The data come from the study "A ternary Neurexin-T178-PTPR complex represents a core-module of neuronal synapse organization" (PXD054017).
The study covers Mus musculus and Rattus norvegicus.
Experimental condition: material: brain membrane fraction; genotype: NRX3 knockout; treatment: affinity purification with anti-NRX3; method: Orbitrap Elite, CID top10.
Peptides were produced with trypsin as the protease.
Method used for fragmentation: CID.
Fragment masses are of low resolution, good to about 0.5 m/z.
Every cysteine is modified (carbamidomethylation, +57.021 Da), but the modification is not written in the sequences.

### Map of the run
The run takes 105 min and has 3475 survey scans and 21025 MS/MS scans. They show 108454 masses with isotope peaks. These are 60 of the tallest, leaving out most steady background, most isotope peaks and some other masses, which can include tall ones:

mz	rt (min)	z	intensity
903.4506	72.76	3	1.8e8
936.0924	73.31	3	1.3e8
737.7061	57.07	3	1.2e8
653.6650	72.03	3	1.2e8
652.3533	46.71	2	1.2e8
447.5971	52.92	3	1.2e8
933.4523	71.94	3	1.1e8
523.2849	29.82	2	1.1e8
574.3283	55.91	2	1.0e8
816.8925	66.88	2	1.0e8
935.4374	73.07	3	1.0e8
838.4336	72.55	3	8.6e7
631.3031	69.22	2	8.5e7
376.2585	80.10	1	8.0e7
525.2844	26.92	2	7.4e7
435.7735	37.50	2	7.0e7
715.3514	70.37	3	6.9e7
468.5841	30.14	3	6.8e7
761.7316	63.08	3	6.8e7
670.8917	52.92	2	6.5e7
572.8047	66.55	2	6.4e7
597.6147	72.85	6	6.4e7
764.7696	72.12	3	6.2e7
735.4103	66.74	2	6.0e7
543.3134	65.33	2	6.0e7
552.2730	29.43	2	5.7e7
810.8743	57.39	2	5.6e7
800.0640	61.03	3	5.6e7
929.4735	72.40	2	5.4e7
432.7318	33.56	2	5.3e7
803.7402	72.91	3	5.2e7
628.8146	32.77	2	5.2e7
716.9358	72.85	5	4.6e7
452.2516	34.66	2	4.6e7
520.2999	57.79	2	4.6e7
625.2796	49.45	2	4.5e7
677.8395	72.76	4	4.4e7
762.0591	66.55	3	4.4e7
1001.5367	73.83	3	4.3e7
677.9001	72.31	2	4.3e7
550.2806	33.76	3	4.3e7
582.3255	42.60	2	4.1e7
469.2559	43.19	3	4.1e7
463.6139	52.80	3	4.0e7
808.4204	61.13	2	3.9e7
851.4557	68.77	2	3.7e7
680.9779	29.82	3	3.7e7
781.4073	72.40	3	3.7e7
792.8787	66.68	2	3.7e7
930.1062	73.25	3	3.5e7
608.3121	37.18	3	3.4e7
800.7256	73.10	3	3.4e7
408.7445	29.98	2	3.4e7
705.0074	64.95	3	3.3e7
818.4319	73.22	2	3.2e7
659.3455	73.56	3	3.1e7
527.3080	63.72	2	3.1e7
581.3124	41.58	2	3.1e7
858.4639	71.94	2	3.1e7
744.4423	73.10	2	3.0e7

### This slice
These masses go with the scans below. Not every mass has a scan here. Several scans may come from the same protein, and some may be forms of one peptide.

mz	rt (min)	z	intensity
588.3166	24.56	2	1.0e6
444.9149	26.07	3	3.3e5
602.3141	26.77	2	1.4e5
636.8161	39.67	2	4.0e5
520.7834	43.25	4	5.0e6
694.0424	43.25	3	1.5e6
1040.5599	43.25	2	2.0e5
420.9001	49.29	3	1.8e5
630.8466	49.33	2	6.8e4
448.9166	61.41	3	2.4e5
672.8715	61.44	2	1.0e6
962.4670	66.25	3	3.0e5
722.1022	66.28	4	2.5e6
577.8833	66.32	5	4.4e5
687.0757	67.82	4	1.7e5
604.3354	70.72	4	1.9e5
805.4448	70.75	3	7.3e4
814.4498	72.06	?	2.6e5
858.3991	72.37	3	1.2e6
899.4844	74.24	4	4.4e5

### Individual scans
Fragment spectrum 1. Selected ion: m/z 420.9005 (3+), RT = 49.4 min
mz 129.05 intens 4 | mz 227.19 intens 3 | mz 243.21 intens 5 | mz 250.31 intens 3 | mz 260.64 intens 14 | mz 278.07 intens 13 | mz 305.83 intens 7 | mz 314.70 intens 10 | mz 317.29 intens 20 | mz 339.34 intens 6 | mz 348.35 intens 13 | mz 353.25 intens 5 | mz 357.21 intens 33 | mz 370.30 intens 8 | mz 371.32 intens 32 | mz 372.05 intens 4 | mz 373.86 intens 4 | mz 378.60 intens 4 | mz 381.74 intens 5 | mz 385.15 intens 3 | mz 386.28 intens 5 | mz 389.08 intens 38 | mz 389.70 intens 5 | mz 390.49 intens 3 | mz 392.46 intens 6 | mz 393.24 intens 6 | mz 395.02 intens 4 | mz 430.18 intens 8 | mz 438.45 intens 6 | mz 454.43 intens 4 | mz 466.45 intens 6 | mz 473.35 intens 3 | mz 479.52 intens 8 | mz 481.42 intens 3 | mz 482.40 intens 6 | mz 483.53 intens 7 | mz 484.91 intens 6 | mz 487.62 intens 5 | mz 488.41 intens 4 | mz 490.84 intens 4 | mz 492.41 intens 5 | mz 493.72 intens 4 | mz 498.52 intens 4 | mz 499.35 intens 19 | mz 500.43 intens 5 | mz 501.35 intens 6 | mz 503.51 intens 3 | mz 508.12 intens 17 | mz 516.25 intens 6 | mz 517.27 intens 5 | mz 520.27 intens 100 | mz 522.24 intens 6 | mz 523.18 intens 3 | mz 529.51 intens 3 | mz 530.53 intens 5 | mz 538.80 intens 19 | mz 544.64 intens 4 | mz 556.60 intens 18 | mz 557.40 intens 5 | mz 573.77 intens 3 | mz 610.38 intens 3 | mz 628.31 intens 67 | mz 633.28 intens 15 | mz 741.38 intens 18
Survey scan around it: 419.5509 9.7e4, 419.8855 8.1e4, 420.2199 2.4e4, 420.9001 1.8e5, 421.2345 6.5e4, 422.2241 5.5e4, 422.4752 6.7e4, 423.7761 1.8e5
Leading candidate: KQLEEILEMK
Est. probability: 99%
Peaks accounted for:
278.07,y2
520.27,y4
260.64,y4++
633.28,y5
317.29,y5++
370.30,b3
499.35,b4
628.31,b5
314.70,b5++
741.38,b6
371.32,b6++
389.08,y3-H2O
500.43,b4 isotope

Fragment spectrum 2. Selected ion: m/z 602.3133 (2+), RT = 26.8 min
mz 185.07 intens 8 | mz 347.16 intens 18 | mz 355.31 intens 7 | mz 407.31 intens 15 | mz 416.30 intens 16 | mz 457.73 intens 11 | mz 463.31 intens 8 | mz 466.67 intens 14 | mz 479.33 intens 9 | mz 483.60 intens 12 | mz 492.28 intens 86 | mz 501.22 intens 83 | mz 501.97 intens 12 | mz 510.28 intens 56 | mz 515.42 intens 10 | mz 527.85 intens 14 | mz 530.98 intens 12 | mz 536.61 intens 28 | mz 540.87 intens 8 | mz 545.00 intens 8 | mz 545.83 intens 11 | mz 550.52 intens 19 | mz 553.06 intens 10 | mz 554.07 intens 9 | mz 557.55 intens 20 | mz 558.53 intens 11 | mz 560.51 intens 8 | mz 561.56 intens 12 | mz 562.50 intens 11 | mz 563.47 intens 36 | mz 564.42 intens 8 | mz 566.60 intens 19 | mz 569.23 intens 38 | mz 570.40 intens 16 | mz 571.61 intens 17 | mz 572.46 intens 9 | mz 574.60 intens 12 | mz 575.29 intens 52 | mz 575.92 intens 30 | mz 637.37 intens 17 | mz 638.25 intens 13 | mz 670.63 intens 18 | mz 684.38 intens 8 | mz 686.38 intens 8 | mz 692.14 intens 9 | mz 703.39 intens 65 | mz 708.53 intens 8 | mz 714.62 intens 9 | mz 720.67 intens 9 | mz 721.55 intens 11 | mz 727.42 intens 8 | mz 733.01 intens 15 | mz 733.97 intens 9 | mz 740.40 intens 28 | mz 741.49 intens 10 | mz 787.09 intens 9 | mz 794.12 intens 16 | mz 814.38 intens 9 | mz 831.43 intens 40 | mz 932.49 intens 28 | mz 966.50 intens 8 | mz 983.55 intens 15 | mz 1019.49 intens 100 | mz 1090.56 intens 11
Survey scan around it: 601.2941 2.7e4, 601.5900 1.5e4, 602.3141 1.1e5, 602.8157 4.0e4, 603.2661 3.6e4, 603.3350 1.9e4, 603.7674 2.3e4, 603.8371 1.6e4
Leading candidate: LASTQQS(fo)LAEK
Est. probability: 90%
Peaks accounted for:
347.16,y3
575.29,y5
703.39,y6
831.43,y7
416.30,y7++
932.49,y8
1019.49,y9
510.28,y9++
1090.56,y10
545.83,y10++
185.07,b2
501.22,b5
686.38,y6-NH3
814.38,y7-NH3
355.31,b4-H2O
727.42,b7-NH3

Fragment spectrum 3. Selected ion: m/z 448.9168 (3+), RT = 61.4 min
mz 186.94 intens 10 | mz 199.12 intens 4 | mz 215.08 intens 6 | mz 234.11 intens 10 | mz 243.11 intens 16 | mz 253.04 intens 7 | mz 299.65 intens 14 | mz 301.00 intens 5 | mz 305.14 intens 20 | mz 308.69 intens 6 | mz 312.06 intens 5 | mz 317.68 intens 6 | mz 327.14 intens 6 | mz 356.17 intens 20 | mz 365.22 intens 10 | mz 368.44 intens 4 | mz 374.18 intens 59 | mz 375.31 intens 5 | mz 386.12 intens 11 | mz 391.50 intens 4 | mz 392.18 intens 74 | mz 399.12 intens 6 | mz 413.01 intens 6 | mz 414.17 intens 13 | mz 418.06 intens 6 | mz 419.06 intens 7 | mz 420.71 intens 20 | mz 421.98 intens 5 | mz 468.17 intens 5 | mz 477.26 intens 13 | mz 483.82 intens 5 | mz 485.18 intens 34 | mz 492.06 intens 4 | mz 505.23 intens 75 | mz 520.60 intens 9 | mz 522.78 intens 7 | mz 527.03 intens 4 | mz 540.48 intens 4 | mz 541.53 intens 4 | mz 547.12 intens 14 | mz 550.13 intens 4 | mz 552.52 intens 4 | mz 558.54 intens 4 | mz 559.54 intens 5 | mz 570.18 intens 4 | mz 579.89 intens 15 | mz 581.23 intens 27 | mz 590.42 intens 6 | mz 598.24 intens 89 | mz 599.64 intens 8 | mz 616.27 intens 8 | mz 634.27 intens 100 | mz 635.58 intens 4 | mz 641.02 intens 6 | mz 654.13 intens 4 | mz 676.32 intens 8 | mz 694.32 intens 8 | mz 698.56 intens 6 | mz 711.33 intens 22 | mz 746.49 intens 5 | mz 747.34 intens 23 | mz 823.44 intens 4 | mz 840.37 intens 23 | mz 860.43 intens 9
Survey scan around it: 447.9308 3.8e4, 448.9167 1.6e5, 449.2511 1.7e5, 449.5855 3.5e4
Leading candidate: DANIALLELSASK
Est. probability: 99%
Peaks accounted for:
234.11,y2
305.14,y3
392.18,y4
505.23,y5
634.27,y6
317.68,y6++
747.34,y7
374.18,y7++
860.43,y8
522.78,y10++
579.89,y11++
186.94,b2
301.00,b3
414.17,b4
485.18,b5
243.11,b5++
598.24,b6
299.65,b6++
711.33,b7
356.17,b7++
840.37,b8
420.71,b8++
477.26,b9++
520.60,b10++
599.64,b12++
616.27,y6-H2O
365.22,y7-H2O++
581.23,b6-NH3
694.32,b7-NH3
386.12,a4

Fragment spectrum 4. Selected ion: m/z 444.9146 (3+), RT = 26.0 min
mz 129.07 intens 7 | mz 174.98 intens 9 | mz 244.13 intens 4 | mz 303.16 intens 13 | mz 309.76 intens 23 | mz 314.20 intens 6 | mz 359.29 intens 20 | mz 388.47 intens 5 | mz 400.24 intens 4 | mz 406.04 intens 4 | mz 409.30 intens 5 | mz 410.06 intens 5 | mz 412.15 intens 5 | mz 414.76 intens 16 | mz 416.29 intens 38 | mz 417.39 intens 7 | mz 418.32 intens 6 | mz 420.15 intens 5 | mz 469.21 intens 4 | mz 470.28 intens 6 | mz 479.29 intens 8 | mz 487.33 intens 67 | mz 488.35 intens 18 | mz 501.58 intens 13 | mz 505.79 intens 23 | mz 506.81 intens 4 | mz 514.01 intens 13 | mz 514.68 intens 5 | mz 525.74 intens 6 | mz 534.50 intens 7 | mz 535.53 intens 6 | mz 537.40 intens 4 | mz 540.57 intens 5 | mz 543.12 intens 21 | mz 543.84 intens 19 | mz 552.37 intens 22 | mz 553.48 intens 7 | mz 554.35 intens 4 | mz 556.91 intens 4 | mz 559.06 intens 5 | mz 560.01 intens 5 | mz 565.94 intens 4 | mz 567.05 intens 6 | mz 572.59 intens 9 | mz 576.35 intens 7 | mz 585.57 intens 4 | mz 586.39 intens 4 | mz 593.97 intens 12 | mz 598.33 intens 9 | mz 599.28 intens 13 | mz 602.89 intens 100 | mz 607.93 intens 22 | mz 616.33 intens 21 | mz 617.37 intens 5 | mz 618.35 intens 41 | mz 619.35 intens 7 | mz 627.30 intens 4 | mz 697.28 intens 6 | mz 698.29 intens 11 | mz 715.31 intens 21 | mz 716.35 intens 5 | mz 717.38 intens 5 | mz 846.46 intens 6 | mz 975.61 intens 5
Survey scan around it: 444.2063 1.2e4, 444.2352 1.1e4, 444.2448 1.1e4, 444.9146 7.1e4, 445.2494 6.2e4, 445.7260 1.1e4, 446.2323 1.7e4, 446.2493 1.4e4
Leading candidate: KTQEEVMALKR
Est. probability: 99%
Peaks accounted for:
174.98,y1
303.16,y2
416.29,y3
487.33,y4
618.35,y5
309.76,y5++
717.38,y6
359.29,y6++
975.61,y8
552.37,y9++
602.89,y10++
616.33,b5
715.31,b6
479.29,y8-H2O++
593.97,y10-H2O++
469.21,b4-H2O
598.33,b5-H2O
599.28,b5-NH3
698.29,b6-NH3
414.76,b7-H2O++ or y7-H2O++
417.39,y3 isotope
617.37,b5 isotope
619.35,y5 isotope
716.35,b6 isotope

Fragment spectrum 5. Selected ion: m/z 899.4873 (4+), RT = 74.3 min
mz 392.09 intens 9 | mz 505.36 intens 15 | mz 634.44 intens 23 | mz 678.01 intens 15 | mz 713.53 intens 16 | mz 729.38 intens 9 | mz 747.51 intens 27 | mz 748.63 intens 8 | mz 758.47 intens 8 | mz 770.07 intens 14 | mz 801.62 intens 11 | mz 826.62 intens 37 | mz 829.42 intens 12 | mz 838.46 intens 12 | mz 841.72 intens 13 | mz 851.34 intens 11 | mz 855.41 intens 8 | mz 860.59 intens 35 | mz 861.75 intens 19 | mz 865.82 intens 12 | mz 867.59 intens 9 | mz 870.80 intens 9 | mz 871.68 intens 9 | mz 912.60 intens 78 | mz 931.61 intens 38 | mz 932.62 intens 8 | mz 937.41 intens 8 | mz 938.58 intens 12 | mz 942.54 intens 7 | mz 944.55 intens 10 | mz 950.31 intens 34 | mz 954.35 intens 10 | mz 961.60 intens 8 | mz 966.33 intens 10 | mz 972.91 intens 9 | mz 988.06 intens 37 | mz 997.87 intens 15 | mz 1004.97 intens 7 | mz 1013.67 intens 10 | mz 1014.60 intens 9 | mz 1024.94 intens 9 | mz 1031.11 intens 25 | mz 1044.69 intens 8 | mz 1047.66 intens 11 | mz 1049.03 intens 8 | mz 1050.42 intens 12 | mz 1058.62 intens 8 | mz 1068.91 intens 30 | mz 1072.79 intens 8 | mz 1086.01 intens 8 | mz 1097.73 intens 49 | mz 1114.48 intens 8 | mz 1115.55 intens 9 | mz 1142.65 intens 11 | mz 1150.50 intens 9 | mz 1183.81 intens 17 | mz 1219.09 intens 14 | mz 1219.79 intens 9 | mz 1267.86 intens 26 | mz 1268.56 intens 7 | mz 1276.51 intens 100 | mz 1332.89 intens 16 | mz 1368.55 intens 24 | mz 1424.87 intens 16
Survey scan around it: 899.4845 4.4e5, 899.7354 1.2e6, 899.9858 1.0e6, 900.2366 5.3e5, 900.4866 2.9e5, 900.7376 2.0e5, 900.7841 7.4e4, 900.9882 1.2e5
Compared with scan 3, this peptide measures about 2250.19 Da heavier. The peaks in common include scan 3's y5, y6, y7 and y8. Shifted by that mass, divided by the ion's charge: scan 3's b5++ to 1368.55 (b25++ here), b6++ to 1424.87 (b26++ here).
Leading candidate: (pyro)-QLEEILEMKQEALLAAISEKDANIALLELSASK
Est. probability: 99%
Peaks accounted for:
505.36,y5
634.44,y6
747.51,y7
860.59,y8
931.61,y9
1044.69,y10
801.62,y15++
937.41,y18++
972.91,y19++
1086.01,y21++
838.46,b7
678.01,b11++
713.53,b12++
770.07,b13++
826.62,b14++
954.35,b17++
997.87,b18++
1183.81,b21++
1219.09,b22++
1276.51,b23++
851.34,b23+++
1332.89,b24++
1368.55,b25++
912.60,b25+++
1424.87,b26++
950.31,b26+++
988.06,b27+++
1031.11,b28+++
1068.91,b29+++
1150.50,b32+++
1097.73,b9 or b30+++
748.63,y7 isotope
861.75,y8 isotope
932.62,y9 isotope

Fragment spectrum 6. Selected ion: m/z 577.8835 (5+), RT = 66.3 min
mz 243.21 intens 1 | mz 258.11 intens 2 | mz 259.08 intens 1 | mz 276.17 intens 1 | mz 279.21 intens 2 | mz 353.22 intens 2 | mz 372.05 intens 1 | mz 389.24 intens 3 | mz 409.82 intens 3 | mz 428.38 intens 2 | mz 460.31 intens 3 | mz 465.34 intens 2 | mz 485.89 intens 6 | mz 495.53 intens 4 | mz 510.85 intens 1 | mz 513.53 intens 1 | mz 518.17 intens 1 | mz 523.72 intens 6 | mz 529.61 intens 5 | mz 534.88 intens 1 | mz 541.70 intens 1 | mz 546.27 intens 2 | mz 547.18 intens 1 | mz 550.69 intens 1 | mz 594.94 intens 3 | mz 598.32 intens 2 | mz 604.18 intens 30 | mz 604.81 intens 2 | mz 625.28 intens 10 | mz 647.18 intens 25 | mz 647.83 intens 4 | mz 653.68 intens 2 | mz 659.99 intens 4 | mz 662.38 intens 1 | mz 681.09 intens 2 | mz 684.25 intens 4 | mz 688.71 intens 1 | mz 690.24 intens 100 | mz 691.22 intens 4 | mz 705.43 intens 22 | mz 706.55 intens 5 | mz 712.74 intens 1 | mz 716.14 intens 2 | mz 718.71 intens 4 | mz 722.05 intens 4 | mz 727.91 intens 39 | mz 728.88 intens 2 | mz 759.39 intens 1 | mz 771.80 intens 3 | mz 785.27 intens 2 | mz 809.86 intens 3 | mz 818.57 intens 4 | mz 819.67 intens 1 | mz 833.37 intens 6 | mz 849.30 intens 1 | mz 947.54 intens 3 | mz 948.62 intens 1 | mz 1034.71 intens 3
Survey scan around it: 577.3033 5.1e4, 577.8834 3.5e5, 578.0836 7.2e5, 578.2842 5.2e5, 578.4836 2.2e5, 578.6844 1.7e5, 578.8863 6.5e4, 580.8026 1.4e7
Leading candidate: RREDSMVDNSQHLQIEELMNALEK
Est. probability: 99%
Peaks accounted for:
389.24,y3
460.31,y4
705.43,y6
818.57,y7
409.82,y7++
947.54,y8
604.18,b15+++
647.18,b16+++
1034.71,b17++
690.24,b17+++
727.91,b18+++
706.55,y6 isotope
819.67,y7 isotope
948.62,y8 isotope

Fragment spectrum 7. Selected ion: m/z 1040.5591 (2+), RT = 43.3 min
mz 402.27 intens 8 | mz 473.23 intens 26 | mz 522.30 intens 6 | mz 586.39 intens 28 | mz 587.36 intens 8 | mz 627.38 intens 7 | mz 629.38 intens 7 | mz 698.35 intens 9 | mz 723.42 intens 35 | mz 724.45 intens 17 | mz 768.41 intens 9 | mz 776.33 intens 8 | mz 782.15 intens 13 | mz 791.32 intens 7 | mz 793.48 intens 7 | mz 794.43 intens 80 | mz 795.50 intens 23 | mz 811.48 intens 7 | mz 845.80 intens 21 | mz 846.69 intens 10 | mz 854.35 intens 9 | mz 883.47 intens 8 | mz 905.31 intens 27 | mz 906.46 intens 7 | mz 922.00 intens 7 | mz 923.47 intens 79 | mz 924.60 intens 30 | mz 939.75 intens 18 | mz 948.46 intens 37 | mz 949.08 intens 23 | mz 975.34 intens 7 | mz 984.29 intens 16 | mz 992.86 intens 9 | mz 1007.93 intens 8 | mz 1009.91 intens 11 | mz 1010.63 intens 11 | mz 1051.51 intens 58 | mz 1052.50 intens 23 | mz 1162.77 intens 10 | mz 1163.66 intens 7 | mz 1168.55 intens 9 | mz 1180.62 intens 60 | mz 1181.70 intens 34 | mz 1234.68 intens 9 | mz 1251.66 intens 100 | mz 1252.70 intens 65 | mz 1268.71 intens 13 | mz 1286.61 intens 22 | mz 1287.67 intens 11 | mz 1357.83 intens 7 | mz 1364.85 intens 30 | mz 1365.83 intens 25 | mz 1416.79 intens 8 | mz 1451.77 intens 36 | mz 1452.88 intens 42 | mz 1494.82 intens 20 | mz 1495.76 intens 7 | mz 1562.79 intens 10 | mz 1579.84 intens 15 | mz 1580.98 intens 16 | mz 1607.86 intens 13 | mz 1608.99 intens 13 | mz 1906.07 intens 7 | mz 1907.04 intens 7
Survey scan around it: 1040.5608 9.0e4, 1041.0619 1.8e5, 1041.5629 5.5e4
Against scan 2, the neutral mass is about 876.49 Da heavier. Shifted by that mass, divided by the ion's charge: that scan's y5 to 1451.77 (y13 here), y6 to 1579.84 (y14 here), y7++ to 854.35 (y15++ here), y9++ to 948.46 (y17++ here), y10++ to 984.29 (y18++ here).
Leading candidate: LASTQQSLAEKEAHLANLR
Est. probability: 99%
Peaks accounted for:
402.27,y3
473.23,y4
586.39,y5
723.42,y6
794.43,y7
923.47,y8
1051.51,y9
1180.62,y10
1251.66,y11
1364.85,y12
1451.77,y13
1579.84,y14
854.35,y15++
948.46,y17++
984.29,y18++
629.38,b6
1286.61,b12
1357.83,b13
1494.82,b14
1607.86,b15
1906.07,b18
1234.68,y11-NH3
1562.79,y14-NH3
698.35,b7-H2O
811.48,b8-H2O
883.47,b9-NH3
1268.71,b12-H2O
587.36,y5 isotope
724.45,y6 isotope
795.50,y7 isotope
924.60,y8 isotope
1052.50,y9 isotope
1181.70,y10 isotope
1252.70,y11 isotope
1287.67,b12 isotope
1365.83,y12 isotope
1495.76,b14 isotope
1580.98,y14 isotope
1608.99,b15 isotope
1907.04,b18 isotope

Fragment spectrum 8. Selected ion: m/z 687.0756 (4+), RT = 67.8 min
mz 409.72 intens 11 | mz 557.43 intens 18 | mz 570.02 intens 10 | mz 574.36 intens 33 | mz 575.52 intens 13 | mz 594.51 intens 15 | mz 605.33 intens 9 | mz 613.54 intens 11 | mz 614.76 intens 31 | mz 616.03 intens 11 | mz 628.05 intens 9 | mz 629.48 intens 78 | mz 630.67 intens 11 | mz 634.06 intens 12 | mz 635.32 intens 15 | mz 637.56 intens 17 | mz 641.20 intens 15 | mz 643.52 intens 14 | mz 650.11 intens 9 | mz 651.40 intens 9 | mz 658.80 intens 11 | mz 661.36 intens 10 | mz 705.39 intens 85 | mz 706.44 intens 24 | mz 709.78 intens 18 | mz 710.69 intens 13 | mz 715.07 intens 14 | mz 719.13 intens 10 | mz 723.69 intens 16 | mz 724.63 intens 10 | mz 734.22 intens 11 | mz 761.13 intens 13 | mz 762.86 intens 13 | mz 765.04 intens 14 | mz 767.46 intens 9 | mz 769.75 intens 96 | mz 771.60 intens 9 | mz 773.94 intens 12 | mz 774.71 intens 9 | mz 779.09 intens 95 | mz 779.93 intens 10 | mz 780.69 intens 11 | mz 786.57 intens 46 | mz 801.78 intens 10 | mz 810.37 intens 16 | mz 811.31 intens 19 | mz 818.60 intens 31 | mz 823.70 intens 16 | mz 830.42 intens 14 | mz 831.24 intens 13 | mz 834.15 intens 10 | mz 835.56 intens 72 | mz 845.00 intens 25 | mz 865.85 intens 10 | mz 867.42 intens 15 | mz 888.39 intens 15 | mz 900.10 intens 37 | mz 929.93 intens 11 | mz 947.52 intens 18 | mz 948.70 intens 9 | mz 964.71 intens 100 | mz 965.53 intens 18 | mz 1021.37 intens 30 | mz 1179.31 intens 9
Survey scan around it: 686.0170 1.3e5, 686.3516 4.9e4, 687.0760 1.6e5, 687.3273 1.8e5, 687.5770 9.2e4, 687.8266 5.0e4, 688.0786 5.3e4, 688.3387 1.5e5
Against scan 6, this peptide measures about 140.11 Da lighter. Recurring here: scan 6's y6, y7 and y8. Moved by the same mass, divided by the ion's charge: that scan's b17++ to 964.71 (b16++ here).
Leading candidate: REDSM(ox)VDNSQHLQIEELMNALEK
Est. probability: 99%
Peaks accounted for:
574.36,y5
705.39,y6
818.60,y7
947.52,y8
635.32,b5
734.22,b6
715.07,b12++
779.09,b13++
835.56,b14++
900.10,b15++
964.71,b16++
1021.37,b17++
1179.31,b20++
786.57,b20+++
575.52,y5 isotope
706.44,y6 isotope
948.70,y8 isotope

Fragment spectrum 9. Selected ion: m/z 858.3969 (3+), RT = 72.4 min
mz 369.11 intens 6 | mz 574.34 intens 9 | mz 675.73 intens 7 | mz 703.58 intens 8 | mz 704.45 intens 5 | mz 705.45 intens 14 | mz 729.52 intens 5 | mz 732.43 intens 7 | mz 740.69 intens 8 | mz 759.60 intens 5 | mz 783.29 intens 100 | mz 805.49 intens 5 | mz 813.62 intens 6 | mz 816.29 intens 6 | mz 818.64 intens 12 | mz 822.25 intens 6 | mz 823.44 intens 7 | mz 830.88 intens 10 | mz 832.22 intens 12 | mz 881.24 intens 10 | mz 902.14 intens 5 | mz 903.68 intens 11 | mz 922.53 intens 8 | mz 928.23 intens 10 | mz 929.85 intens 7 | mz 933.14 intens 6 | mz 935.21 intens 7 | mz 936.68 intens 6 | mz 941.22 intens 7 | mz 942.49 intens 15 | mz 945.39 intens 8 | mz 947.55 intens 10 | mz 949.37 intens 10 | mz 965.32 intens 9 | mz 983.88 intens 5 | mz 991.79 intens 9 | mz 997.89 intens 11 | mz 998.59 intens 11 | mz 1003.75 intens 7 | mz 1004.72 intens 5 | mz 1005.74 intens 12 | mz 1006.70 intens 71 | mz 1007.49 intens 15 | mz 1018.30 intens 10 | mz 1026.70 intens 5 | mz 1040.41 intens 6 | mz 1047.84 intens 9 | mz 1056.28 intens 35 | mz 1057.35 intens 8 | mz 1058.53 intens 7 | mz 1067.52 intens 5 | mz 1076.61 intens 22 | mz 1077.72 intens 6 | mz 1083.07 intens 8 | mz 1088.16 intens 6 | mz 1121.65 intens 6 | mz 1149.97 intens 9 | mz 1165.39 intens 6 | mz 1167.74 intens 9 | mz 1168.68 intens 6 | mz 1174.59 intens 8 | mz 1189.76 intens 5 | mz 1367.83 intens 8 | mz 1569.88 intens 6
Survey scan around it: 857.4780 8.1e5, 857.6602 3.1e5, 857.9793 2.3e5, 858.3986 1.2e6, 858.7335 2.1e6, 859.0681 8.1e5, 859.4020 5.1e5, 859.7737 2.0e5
Compared with scan 6, the neutral mass is about 312.21 Da lighter. Recurring here: that scan's y6, y7 and y8.
Leading candidate: EDSMVDNSQHLQIEELMNALEK
Est. probability: 99%
Peaks accounted for:
574.34,y5
705.45,y6
818.64,y7
947.55,y8
1076.61,y9
1189.76,y10
949.37,y16++
1006.70,y17++
1056.28,y18++
1121.65,y19++
1165.39,y20++
935.21,b16++
1149.97,b20++
991.79,b17-H2O++
1077.72,y9 isotope

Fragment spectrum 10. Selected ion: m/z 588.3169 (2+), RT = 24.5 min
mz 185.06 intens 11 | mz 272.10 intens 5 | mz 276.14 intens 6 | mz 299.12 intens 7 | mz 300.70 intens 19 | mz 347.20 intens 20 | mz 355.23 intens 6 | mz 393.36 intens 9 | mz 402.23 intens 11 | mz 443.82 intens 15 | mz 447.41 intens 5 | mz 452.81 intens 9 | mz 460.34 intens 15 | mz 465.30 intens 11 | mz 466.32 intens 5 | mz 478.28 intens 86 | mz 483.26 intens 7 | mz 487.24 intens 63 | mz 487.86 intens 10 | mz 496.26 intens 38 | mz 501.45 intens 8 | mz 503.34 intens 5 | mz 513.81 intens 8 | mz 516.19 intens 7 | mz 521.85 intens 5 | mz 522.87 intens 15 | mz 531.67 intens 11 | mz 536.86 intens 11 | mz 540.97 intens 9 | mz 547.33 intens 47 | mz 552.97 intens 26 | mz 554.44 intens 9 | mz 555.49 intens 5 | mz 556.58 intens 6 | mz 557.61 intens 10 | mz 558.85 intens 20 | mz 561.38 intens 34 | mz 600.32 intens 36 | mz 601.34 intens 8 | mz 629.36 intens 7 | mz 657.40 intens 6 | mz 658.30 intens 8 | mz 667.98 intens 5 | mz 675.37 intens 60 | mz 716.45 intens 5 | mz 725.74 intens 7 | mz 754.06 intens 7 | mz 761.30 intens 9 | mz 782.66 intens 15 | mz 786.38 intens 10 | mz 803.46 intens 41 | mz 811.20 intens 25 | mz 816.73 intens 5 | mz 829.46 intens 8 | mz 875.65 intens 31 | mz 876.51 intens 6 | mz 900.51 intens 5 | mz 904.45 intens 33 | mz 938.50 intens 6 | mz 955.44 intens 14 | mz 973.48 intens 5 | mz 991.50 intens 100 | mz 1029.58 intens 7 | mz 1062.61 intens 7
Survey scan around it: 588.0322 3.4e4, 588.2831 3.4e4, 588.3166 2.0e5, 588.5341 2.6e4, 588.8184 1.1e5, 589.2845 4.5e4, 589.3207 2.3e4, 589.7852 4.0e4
Compared with scan 2, the neutral mass is about 27.99 Da lighter. Shared peaks include scan 2's b2 and y3. Shifted by that mass, divided by the ion's charge: that scan's y5 to 547.33, y6 to 675.37, y7 to 803.46, y7++ to 402.23, y8 to 904.45.
Leading candidate: LASTQQSLAEK
Est. probability: 99%
Peaks accounted for:
276.14,y2
347.20,y3
460.34,y4
547.33,y5
675.37,y6
803.46,y7
402.23,y7++
904.45,y8
452.81,y8++
991.50,y9
496.26,y9++
1062.61,y10
185.06,b2
272.10,b3
629.36,b6
716.45,b7
829.46,b8
900.51,b9
1029.58,b10
657.40,y6-H2O
658.30,y6-NH3
786.38,y7-NH3
393.36,y7-H2O++
443.82,y8-H2O++
973.48,y9-H2O
522.87,y10-H2O++
355.23,b4-H2O
483.26,b5-H2O

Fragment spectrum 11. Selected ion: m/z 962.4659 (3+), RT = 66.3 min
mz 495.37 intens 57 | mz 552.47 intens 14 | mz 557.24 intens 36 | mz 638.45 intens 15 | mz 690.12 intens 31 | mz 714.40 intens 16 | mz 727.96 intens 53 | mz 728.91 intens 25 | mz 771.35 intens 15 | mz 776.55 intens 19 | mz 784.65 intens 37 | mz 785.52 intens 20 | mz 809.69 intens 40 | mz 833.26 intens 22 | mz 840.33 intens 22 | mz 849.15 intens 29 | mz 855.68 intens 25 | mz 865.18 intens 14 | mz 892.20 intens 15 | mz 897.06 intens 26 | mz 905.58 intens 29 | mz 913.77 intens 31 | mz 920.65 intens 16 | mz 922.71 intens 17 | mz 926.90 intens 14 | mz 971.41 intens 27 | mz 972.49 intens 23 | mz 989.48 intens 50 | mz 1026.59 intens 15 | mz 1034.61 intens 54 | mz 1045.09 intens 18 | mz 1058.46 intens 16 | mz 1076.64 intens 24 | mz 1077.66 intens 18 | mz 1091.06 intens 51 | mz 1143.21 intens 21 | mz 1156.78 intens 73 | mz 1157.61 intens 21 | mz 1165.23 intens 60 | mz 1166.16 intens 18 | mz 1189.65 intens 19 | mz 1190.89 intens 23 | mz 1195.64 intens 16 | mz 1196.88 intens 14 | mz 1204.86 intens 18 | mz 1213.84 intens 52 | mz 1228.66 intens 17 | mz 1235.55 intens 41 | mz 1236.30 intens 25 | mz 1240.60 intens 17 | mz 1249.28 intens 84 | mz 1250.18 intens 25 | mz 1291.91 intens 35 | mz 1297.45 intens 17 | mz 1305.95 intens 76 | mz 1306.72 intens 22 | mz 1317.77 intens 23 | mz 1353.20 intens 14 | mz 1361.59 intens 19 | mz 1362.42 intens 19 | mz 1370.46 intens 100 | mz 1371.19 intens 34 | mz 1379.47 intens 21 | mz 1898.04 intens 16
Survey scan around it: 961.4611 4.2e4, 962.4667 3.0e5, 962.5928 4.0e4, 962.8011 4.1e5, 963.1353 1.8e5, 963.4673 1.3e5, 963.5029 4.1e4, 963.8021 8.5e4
Same neutral mass as scan 6, at another charge and at about the same time. The peaks in common include that scan's b17++, b17+++ and b18+++.
Leading candidate: RREDSMVDNSQHLQIEELMNALEK
Est. probability: 99%
Peaks accounted for:
1076.64,y9
1189.65,y10
1317.77,y11
784.65,y13++
892.20,y15++
1165.23,y20++
557.24,b4
989.48,b8
495.37,b8++
552.47,b9++
849.15,b14++
905.58,b15++
1034.61,b17++
690.12,b17+++
1091.06,b18++
727.96,b18+++
1156.78,b19++
1213.84,b20++
1249.28,b21++
833.26,b21+++
1305.95,b22++
1370.46,b23++
913.77,b23+++
1058.46,y9-H2O
971.41,b8-H2O
1077.66,y9 isotope

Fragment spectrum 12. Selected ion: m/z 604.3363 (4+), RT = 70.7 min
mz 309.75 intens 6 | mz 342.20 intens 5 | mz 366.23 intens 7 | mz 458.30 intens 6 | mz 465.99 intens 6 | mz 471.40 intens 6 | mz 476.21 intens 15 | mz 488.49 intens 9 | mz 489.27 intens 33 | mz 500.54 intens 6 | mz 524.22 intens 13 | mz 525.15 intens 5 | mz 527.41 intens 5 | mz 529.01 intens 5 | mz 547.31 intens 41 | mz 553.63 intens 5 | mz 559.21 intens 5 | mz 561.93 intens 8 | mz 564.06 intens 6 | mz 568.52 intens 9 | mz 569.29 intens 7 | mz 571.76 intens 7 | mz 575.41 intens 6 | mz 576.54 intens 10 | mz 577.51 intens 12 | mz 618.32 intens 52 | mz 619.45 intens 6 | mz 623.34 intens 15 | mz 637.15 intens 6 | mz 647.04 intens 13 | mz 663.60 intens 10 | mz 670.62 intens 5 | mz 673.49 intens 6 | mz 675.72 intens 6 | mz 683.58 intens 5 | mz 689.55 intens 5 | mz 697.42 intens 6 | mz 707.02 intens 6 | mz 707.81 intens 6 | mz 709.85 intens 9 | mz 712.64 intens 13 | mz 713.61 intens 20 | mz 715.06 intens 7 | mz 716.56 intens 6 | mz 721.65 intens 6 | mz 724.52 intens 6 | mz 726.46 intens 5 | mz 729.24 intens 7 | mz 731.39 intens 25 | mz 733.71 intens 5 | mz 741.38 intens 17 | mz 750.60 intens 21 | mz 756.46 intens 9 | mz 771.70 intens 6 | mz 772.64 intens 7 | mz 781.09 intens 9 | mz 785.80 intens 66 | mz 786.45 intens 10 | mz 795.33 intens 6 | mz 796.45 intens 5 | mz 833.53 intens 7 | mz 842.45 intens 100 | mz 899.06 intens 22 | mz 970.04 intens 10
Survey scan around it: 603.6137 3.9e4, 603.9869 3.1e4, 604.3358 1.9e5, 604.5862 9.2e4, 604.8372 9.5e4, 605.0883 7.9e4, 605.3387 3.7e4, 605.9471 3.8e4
Leading candidate: KQLEEILEMKQEALLAAISEK
Est. probability: 99%
Peaks accounted for:
476.21,y4
547.31,y5
618.32,y6
731.39,y7
366.23,y7++
716.56,y13++
781.09,y14++
741.38,b6
750.60,b12++
785.80,b13++
842.45,b14++
899.06,b15++
623.34,b16+++
970.04,b17++
647.04,b17+++
342.20,a3
619.45,y6 isotope

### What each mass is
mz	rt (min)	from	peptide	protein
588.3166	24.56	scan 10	LASTQQSLAEK	Erc2
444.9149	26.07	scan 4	KTQEEVMALKR	Erc2
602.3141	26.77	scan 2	LASTQQS(fo)LAEK	Erc2
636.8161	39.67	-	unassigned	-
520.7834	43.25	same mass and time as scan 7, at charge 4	LASTQQSLAEKEAHLANLR	Erc2
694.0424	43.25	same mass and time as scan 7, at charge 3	LASTQQSLAEKEAHLANLR	Erc2
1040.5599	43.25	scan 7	LASTQQSLAEKEAHLANLR	Erc2
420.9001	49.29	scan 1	KQLEEILEMK	Erc2
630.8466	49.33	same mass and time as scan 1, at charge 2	KQLEEILEMK	Erc2
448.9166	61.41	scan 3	DANIALLELSASK	Erc2
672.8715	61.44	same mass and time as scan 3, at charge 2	DANIALLELSASK	Erc2
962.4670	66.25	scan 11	RREDSMVDNSQHLQIEELMNALEK	Erc2
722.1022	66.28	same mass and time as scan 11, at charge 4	RREDSMVDNSQHLQIEELMNALEK	Erc2
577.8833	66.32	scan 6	RREDSMVDNSQHLQIEELMNALEK	Erc2
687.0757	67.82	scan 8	REDSM(ox)VDNSQHLQIEELMNALEK	Erc2
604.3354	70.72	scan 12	KQLEEILEMKQEALLAAISEK	Erc2
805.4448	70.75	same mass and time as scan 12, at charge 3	KQLEEILEMKQEALLAAISEK	Erc2
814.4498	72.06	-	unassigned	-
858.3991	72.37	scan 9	EDSMVDNSQHLQIEELMNALEK	Erc2
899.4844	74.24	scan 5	(pyro)-QLEEILEMKQEALLAAISEKDANIALLELSASK	Erc2

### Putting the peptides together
- Scans 1, 2, 3, 4, 5, 6, 7, 8, 9, 10, 11 and 12: 10 peptides of ERC protein 2 (Erc2, Q6PH08, Mus musculus). These scans cover residues 788-811, 823-841, 846-879 and 882-892 of its 957 residues.